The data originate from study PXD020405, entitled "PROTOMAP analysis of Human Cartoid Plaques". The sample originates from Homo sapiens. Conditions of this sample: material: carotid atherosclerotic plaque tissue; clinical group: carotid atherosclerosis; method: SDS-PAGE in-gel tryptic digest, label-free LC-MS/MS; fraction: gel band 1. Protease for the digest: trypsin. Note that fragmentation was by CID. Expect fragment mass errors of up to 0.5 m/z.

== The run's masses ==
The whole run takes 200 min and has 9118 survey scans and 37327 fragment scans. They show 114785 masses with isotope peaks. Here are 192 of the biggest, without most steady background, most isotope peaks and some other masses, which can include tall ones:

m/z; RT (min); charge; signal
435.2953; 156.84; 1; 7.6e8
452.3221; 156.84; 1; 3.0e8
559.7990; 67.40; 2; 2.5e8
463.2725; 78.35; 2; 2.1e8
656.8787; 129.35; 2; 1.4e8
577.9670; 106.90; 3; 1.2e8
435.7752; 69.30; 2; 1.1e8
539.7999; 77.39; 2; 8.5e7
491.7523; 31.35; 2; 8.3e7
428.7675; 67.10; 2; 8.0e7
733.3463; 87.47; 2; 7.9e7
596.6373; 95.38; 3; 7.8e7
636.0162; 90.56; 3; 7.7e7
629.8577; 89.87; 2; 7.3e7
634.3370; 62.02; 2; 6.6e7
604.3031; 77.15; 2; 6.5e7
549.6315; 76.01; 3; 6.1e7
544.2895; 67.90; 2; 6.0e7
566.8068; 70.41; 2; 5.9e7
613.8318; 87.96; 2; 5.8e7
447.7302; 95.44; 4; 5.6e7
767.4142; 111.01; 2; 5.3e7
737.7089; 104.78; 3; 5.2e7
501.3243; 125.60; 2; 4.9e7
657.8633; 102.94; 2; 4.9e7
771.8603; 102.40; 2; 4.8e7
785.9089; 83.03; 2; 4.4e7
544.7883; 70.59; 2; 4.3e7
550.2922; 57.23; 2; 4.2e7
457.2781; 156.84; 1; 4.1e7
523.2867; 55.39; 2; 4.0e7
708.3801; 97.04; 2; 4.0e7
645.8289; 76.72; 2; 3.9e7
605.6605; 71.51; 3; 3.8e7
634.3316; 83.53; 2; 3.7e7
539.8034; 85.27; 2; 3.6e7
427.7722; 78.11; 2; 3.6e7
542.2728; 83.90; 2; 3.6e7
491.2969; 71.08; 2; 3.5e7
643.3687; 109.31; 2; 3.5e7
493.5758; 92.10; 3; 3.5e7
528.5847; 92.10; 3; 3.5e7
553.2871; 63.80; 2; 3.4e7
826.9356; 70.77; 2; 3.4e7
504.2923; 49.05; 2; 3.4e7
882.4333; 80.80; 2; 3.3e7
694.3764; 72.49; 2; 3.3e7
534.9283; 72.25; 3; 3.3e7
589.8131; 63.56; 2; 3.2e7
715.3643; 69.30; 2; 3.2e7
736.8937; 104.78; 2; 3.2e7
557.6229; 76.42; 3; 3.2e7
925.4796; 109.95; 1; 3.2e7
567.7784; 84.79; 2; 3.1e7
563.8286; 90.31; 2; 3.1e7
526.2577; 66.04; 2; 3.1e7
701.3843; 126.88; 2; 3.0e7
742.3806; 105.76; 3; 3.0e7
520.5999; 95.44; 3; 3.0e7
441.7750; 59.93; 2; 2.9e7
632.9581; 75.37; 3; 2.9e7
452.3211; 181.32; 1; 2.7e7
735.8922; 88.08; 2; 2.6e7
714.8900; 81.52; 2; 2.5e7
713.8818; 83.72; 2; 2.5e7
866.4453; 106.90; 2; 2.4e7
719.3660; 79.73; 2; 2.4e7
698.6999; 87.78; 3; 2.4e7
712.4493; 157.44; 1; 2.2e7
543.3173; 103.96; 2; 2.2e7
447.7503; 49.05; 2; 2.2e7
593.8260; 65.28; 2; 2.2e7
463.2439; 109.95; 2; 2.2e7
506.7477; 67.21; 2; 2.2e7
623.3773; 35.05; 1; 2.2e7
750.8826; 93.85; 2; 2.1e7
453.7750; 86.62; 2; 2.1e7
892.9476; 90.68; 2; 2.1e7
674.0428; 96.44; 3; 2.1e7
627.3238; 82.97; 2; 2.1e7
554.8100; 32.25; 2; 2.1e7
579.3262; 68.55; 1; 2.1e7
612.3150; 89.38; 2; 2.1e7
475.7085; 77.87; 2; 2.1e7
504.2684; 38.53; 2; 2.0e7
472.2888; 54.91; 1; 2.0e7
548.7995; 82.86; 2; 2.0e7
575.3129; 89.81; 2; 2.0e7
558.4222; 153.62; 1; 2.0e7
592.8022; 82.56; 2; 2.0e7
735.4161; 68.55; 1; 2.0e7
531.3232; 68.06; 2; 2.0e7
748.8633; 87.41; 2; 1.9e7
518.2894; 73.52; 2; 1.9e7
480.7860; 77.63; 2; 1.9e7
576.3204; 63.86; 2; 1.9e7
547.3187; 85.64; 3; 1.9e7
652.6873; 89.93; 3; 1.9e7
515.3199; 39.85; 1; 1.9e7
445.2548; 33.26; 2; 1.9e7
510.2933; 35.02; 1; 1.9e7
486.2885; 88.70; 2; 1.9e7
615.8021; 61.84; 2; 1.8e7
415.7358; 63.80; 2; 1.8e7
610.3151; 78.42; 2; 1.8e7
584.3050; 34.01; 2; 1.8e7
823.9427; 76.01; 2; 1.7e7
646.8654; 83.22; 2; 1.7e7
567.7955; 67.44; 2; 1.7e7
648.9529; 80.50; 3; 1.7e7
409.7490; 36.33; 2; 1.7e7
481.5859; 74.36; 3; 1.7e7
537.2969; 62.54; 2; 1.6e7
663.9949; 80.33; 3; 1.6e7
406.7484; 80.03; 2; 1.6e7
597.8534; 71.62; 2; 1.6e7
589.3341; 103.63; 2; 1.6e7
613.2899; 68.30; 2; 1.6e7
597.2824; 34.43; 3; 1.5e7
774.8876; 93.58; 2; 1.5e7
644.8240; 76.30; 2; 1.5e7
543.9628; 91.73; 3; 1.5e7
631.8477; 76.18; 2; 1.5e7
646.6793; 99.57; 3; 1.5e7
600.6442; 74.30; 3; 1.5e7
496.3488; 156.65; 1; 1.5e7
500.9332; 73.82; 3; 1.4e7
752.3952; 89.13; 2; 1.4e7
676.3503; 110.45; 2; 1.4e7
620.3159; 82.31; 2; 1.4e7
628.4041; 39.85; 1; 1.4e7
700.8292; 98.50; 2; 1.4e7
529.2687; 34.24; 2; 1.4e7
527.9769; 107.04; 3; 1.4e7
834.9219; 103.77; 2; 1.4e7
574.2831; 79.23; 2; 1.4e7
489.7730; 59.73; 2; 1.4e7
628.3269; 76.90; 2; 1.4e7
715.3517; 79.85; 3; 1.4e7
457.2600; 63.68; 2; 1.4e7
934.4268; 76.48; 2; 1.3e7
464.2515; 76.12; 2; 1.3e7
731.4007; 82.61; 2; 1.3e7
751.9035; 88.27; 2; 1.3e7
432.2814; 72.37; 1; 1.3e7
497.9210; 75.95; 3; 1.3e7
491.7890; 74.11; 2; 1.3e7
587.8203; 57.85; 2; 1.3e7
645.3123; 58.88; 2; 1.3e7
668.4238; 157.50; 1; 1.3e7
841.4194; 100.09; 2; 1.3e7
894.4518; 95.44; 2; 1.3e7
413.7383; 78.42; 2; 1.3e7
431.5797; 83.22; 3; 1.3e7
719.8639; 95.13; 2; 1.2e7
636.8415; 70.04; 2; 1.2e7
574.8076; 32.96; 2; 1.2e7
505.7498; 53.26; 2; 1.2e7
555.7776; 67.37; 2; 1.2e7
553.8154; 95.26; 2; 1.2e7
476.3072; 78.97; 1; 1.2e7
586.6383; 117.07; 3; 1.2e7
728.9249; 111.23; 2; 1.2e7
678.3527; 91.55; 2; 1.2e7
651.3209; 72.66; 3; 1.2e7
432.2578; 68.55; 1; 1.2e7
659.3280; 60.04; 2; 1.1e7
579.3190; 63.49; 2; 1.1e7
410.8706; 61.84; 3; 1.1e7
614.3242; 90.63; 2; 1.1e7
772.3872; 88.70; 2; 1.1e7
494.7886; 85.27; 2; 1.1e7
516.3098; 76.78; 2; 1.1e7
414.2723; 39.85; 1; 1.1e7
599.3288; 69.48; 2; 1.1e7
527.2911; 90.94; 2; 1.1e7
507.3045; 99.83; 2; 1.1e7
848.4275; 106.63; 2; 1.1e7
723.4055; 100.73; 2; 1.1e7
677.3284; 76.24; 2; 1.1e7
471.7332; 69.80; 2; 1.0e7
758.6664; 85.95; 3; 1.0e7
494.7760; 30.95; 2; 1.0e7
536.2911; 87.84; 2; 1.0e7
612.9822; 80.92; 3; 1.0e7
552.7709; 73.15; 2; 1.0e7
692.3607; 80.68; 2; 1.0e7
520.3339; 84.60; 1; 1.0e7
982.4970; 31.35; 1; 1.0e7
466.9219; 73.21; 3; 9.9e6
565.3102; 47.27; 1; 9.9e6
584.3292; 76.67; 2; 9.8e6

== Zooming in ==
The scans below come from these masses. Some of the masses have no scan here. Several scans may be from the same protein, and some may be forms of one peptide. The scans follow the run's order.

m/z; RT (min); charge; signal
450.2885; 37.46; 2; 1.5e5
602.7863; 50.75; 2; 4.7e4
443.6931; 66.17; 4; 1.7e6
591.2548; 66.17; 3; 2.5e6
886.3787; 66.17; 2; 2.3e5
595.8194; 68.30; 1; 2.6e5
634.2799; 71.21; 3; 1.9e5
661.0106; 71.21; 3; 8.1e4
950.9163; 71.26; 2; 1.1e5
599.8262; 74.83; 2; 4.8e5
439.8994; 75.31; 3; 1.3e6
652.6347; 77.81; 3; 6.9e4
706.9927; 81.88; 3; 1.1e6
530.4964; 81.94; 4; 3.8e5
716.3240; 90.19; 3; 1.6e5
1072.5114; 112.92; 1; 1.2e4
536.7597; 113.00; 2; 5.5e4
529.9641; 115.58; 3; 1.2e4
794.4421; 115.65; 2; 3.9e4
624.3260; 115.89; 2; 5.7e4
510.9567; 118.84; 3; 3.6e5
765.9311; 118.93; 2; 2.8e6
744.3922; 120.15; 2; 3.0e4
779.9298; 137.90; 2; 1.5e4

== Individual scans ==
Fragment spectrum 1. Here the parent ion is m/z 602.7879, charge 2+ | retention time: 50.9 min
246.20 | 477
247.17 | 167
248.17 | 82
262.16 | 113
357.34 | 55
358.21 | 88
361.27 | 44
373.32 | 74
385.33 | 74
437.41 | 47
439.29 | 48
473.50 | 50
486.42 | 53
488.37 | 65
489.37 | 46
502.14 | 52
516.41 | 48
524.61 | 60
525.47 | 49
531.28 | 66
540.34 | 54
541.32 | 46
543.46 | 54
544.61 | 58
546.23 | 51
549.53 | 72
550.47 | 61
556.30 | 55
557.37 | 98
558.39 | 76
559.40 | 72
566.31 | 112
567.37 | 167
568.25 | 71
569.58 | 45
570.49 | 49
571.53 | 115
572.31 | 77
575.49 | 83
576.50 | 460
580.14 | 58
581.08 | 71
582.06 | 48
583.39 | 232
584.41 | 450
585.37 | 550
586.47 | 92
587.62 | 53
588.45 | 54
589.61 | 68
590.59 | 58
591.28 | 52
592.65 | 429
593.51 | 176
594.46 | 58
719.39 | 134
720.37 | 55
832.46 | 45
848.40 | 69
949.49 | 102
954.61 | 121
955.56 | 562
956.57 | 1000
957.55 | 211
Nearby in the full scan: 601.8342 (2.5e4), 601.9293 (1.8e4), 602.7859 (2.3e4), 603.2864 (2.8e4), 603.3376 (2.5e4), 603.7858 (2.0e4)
Sequence: VGVTEGC(+71.04)DPTR, very weak
Source protein: Filamin-C (FLNC, Q14315), if the peptide is right
Peak labels: b4 357.34 | y3 373.32 | b5 486.42 | y4 488.37 | b6 543.46 | y6 719.39 | y6 isotope 720.37 | b8 832.46 | y7 848.40 | y8 949.49

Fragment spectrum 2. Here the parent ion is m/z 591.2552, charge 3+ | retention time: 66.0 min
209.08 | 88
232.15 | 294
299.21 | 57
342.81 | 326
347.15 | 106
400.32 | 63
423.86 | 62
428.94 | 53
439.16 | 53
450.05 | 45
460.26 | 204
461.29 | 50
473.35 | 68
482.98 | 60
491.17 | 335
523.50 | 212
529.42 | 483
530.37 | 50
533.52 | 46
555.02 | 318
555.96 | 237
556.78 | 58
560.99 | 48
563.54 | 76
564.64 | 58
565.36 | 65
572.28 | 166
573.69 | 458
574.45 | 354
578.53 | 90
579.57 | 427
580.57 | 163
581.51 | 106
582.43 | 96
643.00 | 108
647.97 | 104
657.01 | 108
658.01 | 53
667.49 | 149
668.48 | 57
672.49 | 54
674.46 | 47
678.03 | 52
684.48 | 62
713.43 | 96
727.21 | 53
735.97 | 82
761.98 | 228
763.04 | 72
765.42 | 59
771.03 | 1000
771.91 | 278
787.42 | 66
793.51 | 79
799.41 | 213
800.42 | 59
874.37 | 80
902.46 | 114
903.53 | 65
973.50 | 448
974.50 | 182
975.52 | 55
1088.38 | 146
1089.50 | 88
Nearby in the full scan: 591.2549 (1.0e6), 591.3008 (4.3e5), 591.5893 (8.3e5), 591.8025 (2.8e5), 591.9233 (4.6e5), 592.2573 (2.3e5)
Sequence: GEDHC(+57.02)QFVDSHLDGR, very strong
Source protein: Fibronectin type III domain-containing protein 1 (FNDC1, Q4ZHG4)
Peak labels: y2 232.15 | y5^2+ 299.21 | y6^2+ 342.81 | y3 347.15 | y7^2+ 400.32 | b4 439.16 | y4 460.26 | y4 isotope 461.29 | y12^3+ 491.17 | y9^2+ 523.50 | y13^3+ 529.42 | y14^3+ 572.28 | y10-18^2+ 578.53 | b11-18^2+ 647.97 | b11^2+ 657.01 | y11^2+ 667.49 | y6 684.48 | b12^2+ 713.43 | b6 727.21 | y12^2+ 735.97 | b13-18^2+ 761.98 | b13^2+ 771.03 | y13^2+ 793.51 | y7 799.41 | y7 isotope 800.42 | b7 874.37 | b8 973.50 | b8 isotope 974.50 | b9 1088.38 | b9 isotope 1089.50

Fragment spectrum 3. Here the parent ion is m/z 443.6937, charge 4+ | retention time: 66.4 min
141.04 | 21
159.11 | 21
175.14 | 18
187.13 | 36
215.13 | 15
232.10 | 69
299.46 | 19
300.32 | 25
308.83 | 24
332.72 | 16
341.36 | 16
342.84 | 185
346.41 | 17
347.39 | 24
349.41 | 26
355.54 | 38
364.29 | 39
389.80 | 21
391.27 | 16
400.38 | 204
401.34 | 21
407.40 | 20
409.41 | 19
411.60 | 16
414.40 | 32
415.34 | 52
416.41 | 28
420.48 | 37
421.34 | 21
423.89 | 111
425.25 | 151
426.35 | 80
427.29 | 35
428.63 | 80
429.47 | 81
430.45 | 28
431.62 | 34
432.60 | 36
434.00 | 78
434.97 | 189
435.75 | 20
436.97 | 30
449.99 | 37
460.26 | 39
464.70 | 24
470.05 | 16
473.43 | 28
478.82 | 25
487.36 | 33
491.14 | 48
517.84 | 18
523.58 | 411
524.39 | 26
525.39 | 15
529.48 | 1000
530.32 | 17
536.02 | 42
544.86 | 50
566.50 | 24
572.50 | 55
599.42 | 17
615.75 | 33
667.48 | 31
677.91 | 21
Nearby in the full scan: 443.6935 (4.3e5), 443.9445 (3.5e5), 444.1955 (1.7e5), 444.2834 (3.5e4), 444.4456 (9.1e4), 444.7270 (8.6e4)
Same neutral mass as scan 2, at another charge and at about the same time. The peaks in common include that scan's y2, y4, y6^2+, y7^2+, y9^2+ and y13^3+.
Sequence: GEDHC(+57.02)QFVDSHLDGR, very strong
Source protein: Fibronectin type III domain-containing protein 1 (FNDC1, Q4ZHG4)
Peak labels: a2 159.11 | b2 187.13 | y2 232.10 | y6^2+ 342.84 | y7^2+ 400.38 | b7-17^2+ 429.47 | y4 460.26 | y9^2+ 523.58 | y13^3+ 529.48

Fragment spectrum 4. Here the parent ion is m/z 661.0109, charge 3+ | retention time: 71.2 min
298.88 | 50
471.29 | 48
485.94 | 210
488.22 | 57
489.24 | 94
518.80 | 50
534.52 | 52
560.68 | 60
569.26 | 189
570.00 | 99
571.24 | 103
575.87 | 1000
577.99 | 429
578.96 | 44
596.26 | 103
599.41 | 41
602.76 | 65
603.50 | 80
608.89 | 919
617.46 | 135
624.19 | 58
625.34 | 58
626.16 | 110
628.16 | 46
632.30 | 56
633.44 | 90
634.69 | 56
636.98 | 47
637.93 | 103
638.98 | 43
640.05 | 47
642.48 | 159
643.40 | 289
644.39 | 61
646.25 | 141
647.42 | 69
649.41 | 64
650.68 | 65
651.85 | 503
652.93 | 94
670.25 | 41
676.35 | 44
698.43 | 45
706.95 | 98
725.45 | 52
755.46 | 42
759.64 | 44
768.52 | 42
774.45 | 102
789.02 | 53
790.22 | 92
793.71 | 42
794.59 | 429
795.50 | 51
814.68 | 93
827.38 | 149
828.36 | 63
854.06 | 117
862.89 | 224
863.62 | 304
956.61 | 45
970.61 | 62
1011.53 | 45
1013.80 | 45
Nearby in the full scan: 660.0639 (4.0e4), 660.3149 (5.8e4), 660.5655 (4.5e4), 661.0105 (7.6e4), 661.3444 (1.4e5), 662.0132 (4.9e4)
Sequence: (+27.99)-EVPSKEEPSPVKAEVAEK, strong
Source protein: Microtubule-associated protein 1B (MAP1B, P46821)
Peak labels: y9^2+ 485.94 | b5 569.26 | y16^3+ 575.87 | y11^2+ 577.99 | y17^3+ 608.89 | y12-18^2+ 633.44 | y12^2+ 642.48 | y6 646.25 | y6 isotope 647.42 | y13^2+ 706.95 | b14^2+ 768.52 | y7 774.45 | y15^2+ 814.68 | b7 827.38 | b7 isotope 828.36 | y16^2+ 862.89 | y9 970.61 | b9 1011.53

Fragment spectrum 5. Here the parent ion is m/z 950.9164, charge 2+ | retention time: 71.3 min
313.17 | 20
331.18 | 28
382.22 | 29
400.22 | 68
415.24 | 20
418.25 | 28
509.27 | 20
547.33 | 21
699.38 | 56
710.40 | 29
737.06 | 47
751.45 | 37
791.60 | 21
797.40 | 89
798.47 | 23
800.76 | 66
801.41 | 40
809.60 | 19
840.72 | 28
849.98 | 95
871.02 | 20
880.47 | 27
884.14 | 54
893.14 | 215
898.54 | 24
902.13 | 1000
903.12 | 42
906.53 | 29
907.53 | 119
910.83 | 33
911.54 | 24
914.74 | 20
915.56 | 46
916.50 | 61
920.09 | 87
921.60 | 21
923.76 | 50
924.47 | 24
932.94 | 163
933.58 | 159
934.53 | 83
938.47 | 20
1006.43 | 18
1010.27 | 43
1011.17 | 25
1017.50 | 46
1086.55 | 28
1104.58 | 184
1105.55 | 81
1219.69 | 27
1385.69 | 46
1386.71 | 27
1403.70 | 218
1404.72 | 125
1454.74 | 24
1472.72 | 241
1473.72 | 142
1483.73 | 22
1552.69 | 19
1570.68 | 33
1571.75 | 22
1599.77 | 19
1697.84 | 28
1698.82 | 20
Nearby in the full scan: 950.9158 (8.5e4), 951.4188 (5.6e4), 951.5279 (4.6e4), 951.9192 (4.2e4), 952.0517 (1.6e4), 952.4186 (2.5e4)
Sequence: TTKS(+79.97)PSDSGYSYETIGK, very strong
Source protein: Microtubule-associated protein 1B (MAP1B, P46821)
Peak labels: b3-18 313.17 | b3 331.18 | b4-98 400.22 | y4 418.25 | y5 547.33 | b7-98 699.38 | y6 710.40 | y14-98^2+ 737.06 | b7 or y7 797.40 | y15^2+ 849.98 | parent-98^2+ 902.13 | b9-17 924.47 | b10-98 1006.43 | y9 1017.50 | y10 1104.58 | y10 isotope 1105.55 | y11 1219.69 | y13 1403.70 | y13 isotope 1404.72 | y14-98 1472.72 | y14-98 isotope 1473.72 | b13 1483.73 | y14-18 1552.69 | y14 1570.68 | y14 isotope 1571.75 | b15-98 1599.77 | b15 1697.84

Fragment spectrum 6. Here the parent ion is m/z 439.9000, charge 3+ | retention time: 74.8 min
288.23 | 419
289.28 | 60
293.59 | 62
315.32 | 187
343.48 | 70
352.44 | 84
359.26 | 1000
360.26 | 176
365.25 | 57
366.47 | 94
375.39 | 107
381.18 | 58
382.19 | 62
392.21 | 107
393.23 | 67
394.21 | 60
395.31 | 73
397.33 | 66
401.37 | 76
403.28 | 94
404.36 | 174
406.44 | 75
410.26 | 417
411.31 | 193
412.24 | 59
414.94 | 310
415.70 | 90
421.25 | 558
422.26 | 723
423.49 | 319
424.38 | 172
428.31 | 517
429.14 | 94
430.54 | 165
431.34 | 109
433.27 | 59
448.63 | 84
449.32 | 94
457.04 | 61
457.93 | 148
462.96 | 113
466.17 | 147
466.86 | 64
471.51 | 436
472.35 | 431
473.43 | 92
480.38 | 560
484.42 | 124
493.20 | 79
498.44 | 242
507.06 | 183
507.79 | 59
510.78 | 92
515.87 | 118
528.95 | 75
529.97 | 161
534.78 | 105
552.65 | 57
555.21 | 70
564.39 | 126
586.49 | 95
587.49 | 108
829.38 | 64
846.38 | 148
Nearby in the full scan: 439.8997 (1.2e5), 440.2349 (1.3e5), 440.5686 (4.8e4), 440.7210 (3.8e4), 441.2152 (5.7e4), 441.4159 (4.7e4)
Sequence: FLLDNGADPSLR, moderate; or M(+15.99)SSVSPIQIPSR, very weak
The evidence is split between these peptides.
Source protein: Serine/threonine-protein phosphatase 6 regulatory ankyrin repeat subunit C (ANKRD52, Q8NB46), if the peptide is right
Peak labels for the first candidate: y2 288.23 | b7^2+ 366.47 | y3 375.39 | b8-18^2+ or y8^2+ 414.94 | b10^2+ 515.87 | y5 587.49 | y8 829.38 | b8 846.38

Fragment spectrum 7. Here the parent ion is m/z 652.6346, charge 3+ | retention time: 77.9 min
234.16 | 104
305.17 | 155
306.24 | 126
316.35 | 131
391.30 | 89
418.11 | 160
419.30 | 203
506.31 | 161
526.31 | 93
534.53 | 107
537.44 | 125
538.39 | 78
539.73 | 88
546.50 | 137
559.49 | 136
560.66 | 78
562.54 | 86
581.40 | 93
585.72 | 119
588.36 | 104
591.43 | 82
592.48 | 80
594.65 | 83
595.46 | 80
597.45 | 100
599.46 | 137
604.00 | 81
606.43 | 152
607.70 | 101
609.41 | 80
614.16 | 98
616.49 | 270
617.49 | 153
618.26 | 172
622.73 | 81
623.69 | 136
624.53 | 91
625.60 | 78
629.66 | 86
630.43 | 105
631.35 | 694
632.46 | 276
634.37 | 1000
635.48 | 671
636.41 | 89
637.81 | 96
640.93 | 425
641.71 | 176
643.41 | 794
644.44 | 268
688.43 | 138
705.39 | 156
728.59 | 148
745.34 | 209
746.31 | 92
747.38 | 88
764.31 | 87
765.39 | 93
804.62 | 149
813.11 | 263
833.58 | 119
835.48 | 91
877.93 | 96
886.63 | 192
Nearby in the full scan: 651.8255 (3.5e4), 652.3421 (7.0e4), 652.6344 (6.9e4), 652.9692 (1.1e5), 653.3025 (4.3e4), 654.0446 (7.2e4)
Sequence: SPFPVHVSEAC(+57.02)NPNAC(+57.02)R(+14.02), strong
Source protein: Filamin-C (FLNC, Q14315)
Peak labels: b10^2+ 526.31 | b11^2+ 606.43 | y5 631.35 | y5 isotope 632.46 | y6 745.34 | y6 isotope 746.31 | b7 or y13^2+ 764.31 | y14^2+ 813.11 | y15^2+ 886.63

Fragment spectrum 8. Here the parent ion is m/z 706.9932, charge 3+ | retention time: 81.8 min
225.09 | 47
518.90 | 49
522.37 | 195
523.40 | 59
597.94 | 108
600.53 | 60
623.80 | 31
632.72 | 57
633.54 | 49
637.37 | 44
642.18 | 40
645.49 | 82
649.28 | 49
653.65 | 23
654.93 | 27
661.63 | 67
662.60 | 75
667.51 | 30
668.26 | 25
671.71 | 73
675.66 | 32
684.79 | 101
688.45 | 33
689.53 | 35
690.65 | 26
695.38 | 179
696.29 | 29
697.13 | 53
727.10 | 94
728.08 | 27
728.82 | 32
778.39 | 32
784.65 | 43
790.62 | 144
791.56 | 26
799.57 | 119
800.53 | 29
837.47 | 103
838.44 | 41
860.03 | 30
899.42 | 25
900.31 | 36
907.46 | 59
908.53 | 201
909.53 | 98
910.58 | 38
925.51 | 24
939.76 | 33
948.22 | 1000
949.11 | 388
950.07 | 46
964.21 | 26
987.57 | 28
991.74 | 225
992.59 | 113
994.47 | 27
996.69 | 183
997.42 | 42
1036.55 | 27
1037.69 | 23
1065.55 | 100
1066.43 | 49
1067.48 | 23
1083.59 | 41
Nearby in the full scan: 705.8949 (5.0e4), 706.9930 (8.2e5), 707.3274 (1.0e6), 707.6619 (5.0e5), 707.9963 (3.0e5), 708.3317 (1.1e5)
Sequence: HSPTEDEESAKAEADAYIR, very strong
Source protein: Microtubule-associated protein 1B (MAP1B, P46821)
Peak labels: b2 225.09 | y9^2+ 518.90 | y4 522.37 | y4 isotope 523.40 | y5 637.37 | y12^2+ 662.60 | b6 667.51 | y13^2+ 727.10 | b7-18 778.39 | y14^2+ 784.65 | b15-18^2+ 790.62 | b15^2+ 799.57 | y7 837.47 | y7 isotope 838.44 | y16^2+ 899.42 | y8 908.53 | y8 isotope 909.53 | b8 925.51 | y17^2+ 948.22 | y18^2+ 991.74 | y9 1036.55 | b10-18 1065.55 | b10-18 isotope 1066.43 | b10 1083.59

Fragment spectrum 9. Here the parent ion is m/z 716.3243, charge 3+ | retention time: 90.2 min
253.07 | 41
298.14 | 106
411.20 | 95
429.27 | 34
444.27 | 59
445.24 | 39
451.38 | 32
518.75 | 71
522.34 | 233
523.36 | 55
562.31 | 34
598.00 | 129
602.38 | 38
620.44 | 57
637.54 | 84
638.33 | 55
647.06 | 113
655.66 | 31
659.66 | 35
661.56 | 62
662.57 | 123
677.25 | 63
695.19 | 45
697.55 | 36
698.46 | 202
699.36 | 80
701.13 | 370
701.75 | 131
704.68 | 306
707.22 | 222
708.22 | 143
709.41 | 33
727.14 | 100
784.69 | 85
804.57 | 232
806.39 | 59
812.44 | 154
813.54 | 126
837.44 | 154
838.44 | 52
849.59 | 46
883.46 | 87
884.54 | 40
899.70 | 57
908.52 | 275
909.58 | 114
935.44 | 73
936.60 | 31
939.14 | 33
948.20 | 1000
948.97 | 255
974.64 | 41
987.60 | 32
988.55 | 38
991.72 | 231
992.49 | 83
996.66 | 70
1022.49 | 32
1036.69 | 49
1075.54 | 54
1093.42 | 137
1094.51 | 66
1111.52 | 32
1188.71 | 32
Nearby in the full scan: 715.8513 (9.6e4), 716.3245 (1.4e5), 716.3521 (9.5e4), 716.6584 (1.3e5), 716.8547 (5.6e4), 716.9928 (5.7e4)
Against scan 8, the neutral mass is about 27.99 Da heavier. The peaks in common include that scan's y9, y9^2+, y12^2+, y13^2+, y14^2+, y16^2+, y17^2+ and y18^2+. Moved by the same mass: scan 8's b2 to 253.07, b6 to 695.19, b10 to 1111.52.
Sequence: (+27.99)-HSPTEDEESAKAEADAYIR, moderate
Source protein: Microtubule-associated protein 1B (MAP1B, P46821), if the peptide is right
Peak labels: b2 253.07 | y9^2+ 518.75 | y4 522.34 | y4 isotope 523.36 | b5-18 562.31 | y11^2+ 598.00 | y5 637.54 | b12-18^2+ 647.06 | y12^2+ 662.57 | b6-18 677.25 | b6 695.19 | y13^2+ 727.14 | y14^2+ 784.69 | b15-18^2+ 804.57 | b7-18 806.39 | y7 837.44 | y7 isotope 838.44 | y16^2+ 899.70 | y8 908.52 | y8 isotope 909.58 | b8-18 935.44 | b8-18 isotope 936.60 | y17^2+ 948.20 | y18^2+ 991.72 | b9-18 1022.49 | y9 1036.69 | b10-18 1093.42 | b10-18 isotope 1094.51 | b10 1111.52

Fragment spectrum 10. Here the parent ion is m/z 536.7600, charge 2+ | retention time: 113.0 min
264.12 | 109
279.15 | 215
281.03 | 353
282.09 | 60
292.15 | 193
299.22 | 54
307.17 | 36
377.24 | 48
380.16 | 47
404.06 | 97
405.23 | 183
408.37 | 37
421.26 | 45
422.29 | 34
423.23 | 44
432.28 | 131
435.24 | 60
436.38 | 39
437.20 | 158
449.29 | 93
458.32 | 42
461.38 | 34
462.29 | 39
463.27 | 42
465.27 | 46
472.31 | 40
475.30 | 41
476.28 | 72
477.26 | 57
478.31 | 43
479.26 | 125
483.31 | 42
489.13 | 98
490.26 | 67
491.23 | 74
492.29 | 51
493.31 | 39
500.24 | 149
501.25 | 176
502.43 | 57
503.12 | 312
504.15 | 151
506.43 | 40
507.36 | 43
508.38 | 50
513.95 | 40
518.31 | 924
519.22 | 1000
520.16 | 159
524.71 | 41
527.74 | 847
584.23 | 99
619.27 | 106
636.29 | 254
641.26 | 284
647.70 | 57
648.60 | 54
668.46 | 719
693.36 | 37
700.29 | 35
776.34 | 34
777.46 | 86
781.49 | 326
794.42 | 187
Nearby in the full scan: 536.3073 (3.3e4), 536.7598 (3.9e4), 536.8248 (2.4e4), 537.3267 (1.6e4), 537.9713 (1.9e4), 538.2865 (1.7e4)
Sequence: FGNIGFGTPY, very strong
Source protein: Fibronectin type III domain-containing protein 1 (FNDC1, Q4ZHG4)
Peak labels: y2 279.15 | y3 380.16 | b4 432.28 | y4 437.20 | b5 489.13 | parent-18^2+ 527.74 | y5 584.23 | b6-17 619.27 | b6 636.29 | y6 641.26 | b7 693.36 | b8-18 776.34 | b8 794.42

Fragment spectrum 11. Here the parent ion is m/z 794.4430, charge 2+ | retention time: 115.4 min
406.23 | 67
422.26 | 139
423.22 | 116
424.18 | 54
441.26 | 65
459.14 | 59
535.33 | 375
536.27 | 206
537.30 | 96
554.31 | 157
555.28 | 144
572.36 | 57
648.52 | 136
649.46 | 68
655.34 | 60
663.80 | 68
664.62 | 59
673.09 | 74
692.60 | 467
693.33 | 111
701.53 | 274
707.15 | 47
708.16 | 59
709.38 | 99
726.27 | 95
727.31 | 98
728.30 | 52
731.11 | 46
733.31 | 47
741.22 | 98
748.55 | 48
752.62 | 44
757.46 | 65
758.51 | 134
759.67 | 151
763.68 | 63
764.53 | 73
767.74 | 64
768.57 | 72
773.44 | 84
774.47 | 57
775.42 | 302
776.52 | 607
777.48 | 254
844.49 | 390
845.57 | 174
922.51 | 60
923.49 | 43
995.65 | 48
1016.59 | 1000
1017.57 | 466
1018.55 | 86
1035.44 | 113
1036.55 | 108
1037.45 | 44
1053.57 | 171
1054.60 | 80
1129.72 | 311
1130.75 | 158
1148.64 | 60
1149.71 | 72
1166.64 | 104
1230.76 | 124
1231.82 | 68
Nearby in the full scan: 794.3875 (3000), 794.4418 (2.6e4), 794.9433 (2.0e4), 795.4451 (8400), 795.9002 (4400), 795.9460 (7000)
Sequence: SVGNTID(+57.02)PVILFQK, strong
Source protein: Microtubule-associated protein 1B (MAP1B, P46821)
Peak labels: y3 422.26 | b5-18 441.26 | b5 459.14 | y4 535.33 | b6-18 554.31 | b6 572.36 | y5 648.52 | y5 isotope 649.46 | y11^2+ 673.09 | y12-18^2+ 692.60 | y12^2+ 701.53 | b7-18 726.27 | b7-17 727.31 | b7-17 isotope 728.30 | y7 844.49 | y7 isotope 845.57 | b9-18 922.51 | y8 1016.59 | y8 isotope 1017.57 | b10 1053.57 | b10 isotope 1054.60 | y9 1129.72 | y9 isotope 1130.75 | b11-18 1148.64 | b11-17 1149.71 | b11 1166.64 | y10 1230.76 | y10 isotope 1231.82

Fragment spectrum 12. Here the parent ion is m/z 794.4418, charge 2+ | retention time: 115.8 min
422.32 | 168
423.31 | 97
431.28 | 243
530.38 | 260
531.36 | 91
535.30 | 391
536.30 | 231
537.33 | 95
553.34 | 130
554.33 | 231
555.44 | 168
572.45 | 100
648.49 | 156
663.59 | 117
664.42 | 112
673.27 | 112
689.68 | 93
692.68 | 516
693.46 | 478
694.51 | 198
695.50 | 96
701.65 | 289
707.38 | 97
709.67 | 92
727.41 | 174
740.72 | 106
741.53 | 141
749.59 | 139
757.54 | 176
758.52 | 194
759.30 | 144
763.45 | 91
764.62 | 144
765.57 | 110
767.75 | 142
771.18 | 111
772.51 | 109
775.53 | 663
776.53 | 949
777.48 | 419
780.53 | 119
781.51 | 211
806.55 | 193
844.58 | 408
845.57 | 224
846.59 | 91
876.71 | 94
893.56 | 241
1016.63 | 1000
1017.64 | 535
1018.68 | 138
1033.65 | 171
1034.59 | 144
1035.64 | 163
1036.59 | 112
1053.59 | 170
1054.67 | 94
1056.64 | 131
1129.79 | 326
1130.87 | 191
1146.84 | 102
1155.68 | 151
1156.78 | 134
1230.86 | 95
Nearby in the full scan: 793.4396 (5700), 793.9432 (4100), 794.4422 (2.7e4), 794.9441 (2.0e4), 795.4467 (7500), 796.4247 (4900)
The same precursor as scan 11 and at about the same time. The peaks in common include that scan's y3, y4, y5, y7, y8, y9, y10 and y12^2+.
Sequence: SVGNTID(+57.02)PVILFQK, strong
Source protein: Microtubule-associated protein 1B (MAP1B, P46821)
Peak labels: y3 422.32 | a5 431.28 | y4 535.30 | b6-18 554.33 | b6 572.45 | y5 648.49 | y12^2+ 701.65 | b7-17 727.41 | y7 844.58 | y7 isotope 845.57 | y8 1016.63 | y8 isotope 1017.64 | b10-18 1035.64 | b10 1053.59 | b10 isotope 1054.67 | y9 1129.79 | y9 isotope 1130.87 | y10 1230.86

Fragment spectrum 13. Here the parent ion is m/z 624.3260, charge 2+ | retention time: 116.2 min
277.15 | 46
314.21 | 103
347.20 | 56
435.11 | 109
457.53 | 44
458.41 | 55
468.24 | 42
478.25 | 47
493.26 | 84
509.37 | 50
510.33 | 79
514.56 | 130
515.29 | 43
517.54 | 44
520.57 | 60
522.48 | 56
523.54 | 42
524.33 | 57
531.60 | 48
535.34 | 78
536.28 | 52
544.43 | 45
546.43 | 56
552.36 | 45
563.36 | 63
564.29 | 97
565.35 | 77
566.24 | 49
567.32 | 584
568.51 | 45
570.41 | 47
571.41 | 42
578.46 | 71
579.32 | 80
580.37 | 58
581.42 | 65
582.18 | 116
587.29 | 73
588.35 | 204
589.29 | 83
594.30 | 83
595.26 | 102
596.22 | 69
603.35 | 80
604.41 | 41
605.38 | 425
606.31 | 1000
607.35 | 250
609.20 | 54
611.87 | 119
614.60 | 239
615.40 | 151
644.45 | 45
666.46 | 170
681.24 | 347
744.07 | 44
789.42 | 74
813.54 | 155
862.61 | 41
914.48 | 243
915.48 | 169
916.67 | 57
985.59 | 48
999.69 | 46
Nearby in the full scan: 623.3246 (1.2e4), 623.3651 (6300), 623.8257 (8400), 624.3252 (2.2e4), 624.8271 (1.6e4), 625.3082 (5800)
Sequence: DFD(+57.02)FVPPVVR, very weak
Source protein: Complement C3 (C3, P01024), if the peptide is right
Peak labels: b3 435.11 | y8^2+ 493.26 | b4-18 564.29 | y5 567.32 | y5 isotope 568.51 | b4 582.18 | y6 666.46 | b5 681.24 | y7 813.54 | y8 985.59

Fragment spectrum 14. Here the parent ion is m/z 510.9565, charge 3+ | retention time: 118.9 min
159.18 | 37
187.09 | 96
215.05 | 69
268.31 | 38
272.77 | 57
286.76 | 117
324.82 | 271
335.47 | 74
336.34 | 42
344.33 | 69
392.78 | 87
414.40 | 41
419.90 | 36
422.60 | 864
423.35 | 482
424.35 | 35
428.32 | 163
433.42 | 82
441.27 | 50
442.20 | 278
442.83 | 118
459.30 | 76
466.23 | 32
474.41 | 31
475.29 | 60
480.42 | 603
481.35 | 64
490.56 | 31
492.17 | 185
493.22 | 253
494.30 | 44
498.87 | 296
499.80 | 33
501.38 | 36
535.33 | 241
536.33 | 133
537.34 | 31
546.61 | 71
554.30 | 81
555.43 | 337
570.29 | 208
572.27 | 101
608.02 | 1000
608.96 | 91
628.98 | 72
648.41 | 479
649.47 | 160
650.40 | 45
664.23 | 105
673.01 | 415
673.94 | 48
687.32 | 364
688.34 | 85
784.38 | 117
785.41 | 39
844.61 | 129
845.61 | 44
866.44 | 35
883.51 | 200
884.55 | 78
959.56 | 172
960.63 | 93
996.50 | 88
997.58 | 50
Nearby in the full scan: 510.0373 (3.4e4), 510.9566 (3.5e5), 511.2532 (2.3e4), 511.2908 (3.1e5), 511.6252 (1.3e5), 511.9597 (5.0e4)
Compared with scan 12, this peptide measures about 57.02 Da lighter. Recurring here: that scan's b6, y4, y5 and y7. Shifted by that mass, divided by the ion's charge: that scan's b10 to 996.50, y8 to 959.56, y12^2+ to 673.01.
Sequence: SVGNTIDPVILFQK, very strong
Source protein: Microtubule-associated protein 1B (MAP1B, P46821)
Peak labels: a2 159.18 | b2 187.09 | y4^2+ 268.31 | b6^2+ 286.76 | y5^2+ 324.82 | b7^2+ 344.33 | b8^2+ 392.78 | y7^2+ 422.60 | b9-18^2+ 433.42 | b5-18 441.27 | b9^2+ or b5-17 442.20 | b5 459.30 | y8^2+ 480.42 | b10^2+ 498.87 | y4 535.33 | b6-18 554.30 | b11^2+ 555.43 | b6 572.27 | b12^2+ 628.98 | y5 648.41 | y5 isotope 649.47 | y12^2+ 673.01 | b7 687.32 | b7 isotope 688.34 | b8 784.38 | b8 isotope 785.41 | y7 844.61 | y7 isotope 845.61 | b9-17 866.44 | b9 883.51 | b9 isotope 884.55 | y8 959.56 | y8 isotope 960.63 | b10 996.50 | b10 isotope 997.58

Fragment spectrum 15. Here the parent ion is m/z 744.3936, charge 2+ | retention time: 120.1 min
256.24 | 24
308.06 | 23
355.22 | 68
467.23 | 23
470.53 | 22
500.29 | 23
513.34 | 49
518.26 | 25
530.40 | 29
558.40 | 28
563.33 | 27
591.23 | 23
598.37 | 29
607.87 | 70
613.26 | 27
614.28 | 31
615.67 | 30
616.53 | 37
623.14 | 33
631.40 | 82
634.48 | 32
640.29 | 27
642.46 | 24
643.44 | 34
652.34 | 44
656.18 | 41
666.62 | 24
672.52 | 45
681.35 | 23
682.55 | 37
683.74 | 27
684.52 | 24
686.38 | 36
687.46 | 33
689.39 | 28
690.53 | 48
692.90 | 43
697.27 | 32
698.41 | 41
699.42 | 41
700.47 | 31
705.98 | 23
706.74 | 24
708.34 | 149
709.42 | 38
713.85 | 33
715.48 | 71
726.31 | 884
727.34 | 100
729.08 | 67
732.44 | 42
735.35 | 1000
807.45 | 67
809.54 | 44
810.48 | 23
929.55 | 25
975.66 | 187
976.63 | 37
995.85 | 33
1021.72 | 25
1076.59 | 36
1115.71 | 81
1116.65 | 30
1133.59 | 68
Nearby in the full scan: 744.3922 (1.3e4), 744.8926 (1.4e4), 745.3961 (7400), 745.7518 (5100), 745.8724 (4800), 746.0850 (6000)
Sequence: no reliable match

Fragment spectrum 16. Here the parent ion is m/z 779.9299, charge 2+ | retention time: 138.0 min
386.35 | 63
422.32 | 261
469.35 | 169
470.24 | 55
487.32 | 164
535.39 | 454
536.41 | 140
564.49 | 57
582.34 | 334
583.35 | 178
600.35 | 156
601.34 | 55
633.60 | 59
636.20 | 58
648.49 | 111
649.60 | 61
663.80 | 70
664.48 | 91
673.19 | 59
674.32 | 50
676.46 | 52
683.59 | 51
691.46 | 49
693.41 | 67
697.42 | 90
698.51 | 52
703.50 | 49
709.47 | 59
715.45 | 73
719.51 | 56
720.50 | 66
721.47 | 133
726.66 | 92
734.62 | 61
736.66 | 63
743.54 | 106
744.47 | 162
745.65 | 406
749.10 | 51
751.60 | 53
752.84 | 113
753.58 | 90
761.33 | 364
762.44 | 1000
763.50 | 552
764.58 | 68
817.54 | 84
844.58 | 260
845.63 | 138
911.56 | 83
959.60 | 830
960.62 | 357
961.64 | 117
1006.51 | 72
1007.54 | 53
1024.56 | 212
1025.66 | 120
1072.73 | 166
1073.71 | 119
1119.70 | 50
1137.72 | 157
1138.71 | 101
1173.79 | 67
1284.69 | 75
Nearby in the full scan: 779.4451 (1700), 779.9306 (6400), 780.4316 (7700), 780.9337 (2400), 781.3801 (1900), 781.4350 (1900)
Against scan 14, this peptide measures about 28.00 Da heavier. Recurring here: scan 14's y4, y5, y7, y8 and y12^2+. Shifted by that mass: that scan's b5 to 487.32, b6 to 600.35, b7 to 715.45, b9 to 911.56, b10 to 1024.56.
Sequence: (+27.99)-SVGNTIDPVILFQK, moderate; or S(+27.99)VGNTIDPVILFQK, very weak
Too few site-determining ions to place the modification firmly.
Source protein: Microtubule-associated protein 1B (MAP1B, P46821), if the peptide is right
Peak labels for the first candidate: b4 386.35 | y3 422.32 | b5-18 469.35 | b5 487.32 | y4 535.39 | y4 isotope 536.41 | b6-18 582.34 | b6 600.35 | b6 isotope 601.34 | y5 648.49 | y5 isotope 649.60 | y12^2+ 673.19 | b7-18 697.42 | b7-18 isotope 698.51 | b7 715.45 | y7 844.58 | y7 isotope 845.63 | b9 911.56 | y8 959.60 | y8 isotope 960.62 | b10-18 1006.51 | b10 1024.56 | b10 isotope 1025.66 | y9 1072.73 | y9 isotope 1073.71 | b11-18 1119.70 | b11 1137.72 | b11 isotope 1138.71 | y10 1173.79 | b12 1284.69

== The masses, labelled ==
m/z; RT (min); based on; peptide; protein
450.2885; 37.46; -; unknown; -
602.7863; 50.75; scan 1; VGVTEGC(+71.04)DPTR (only a guess); FLNC, if the peptide is right
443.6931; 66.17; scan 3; GEDHC(+57.02)QFVDSHLDGR; FNDC1
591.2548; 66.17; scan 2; GEDHC(+57.02)QFVDSHLDGR; FNDC1
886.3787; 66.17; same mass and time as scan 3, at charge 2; GEDHC(+57.02)QFVDSHLDGR; FNDC1
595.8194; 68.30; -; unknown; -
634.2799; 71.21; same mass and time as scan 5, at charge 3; TTKS(+79.97)PSDSGYSYETIGK; MAP1B
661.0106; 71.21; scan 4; (+27.99)-EVPSKEEPSPVKAEVAEK; MAP1B
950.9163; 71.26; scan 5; TTKS(+79.97)PSDSGYSYETIGK; MAP1B
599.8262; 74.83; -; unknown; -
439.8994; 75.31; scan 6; FLLDNGADPSLR (uncertain); ANKRD52, if the peptide is right
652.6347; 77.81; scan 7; SPFPVHVSEAC(+57.02)NPNAC(+57.02)R(+14.02); FLNC
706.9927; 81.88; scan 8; HSPTEDEESAKAEADAYIR; MAP1B
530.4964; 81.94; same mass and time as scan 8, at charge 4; HSPTEDEESAKAEADAYIR; MAP1B
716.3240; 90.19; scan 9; (+27.99)-HSPTEDEESAKAEADAYIR (uncertain); MAP1B, if the peptide is right
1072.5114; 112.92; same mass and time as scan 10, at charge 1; FGNIGFGTPY; FNDC1
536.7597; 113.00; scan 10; FGNIGFGTPY; FNDC1
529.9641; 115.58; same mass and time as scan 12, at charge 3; SVGNTID(+57.02)PVILFQK; MAP1B
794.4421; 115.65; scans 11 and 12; SVGNTID(+57.02)PVILFQK; MAP1B
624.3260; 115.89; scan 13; DFD(+57.02)FVPPVVR (only a guess); C3, if the peptide is right
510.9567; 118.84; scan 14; SVGNTIDPVILFQK; MAP1B
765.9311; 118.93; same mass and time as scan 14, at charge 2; SVGNTIDPVILFQK; MAP1B
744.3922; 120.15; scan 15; unknown; -
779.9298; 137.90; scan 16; (+27.99)-SVGNTIDPVILFQK (uncertain); MAP1B, if the peptide is right

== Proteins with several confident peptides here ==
- Scans 2, 3 and 10: 2 peptides of Fibronectin type III domain-containing protein 1 (FNDC1, Q4ZHG4). These scans cover residues 1828-1842 and 1869-1878 of its 1894 residues.
- Scans 4, 5, 8, 11, 12 and 14: 4 peptides of Microtubule-associated protein 1B (MAP1B, P46821). These scans cover residues 401-414, 606-623, 969-987 and 1912-1928 of its 2468 residues. Scans 9 and 16 may belong here too.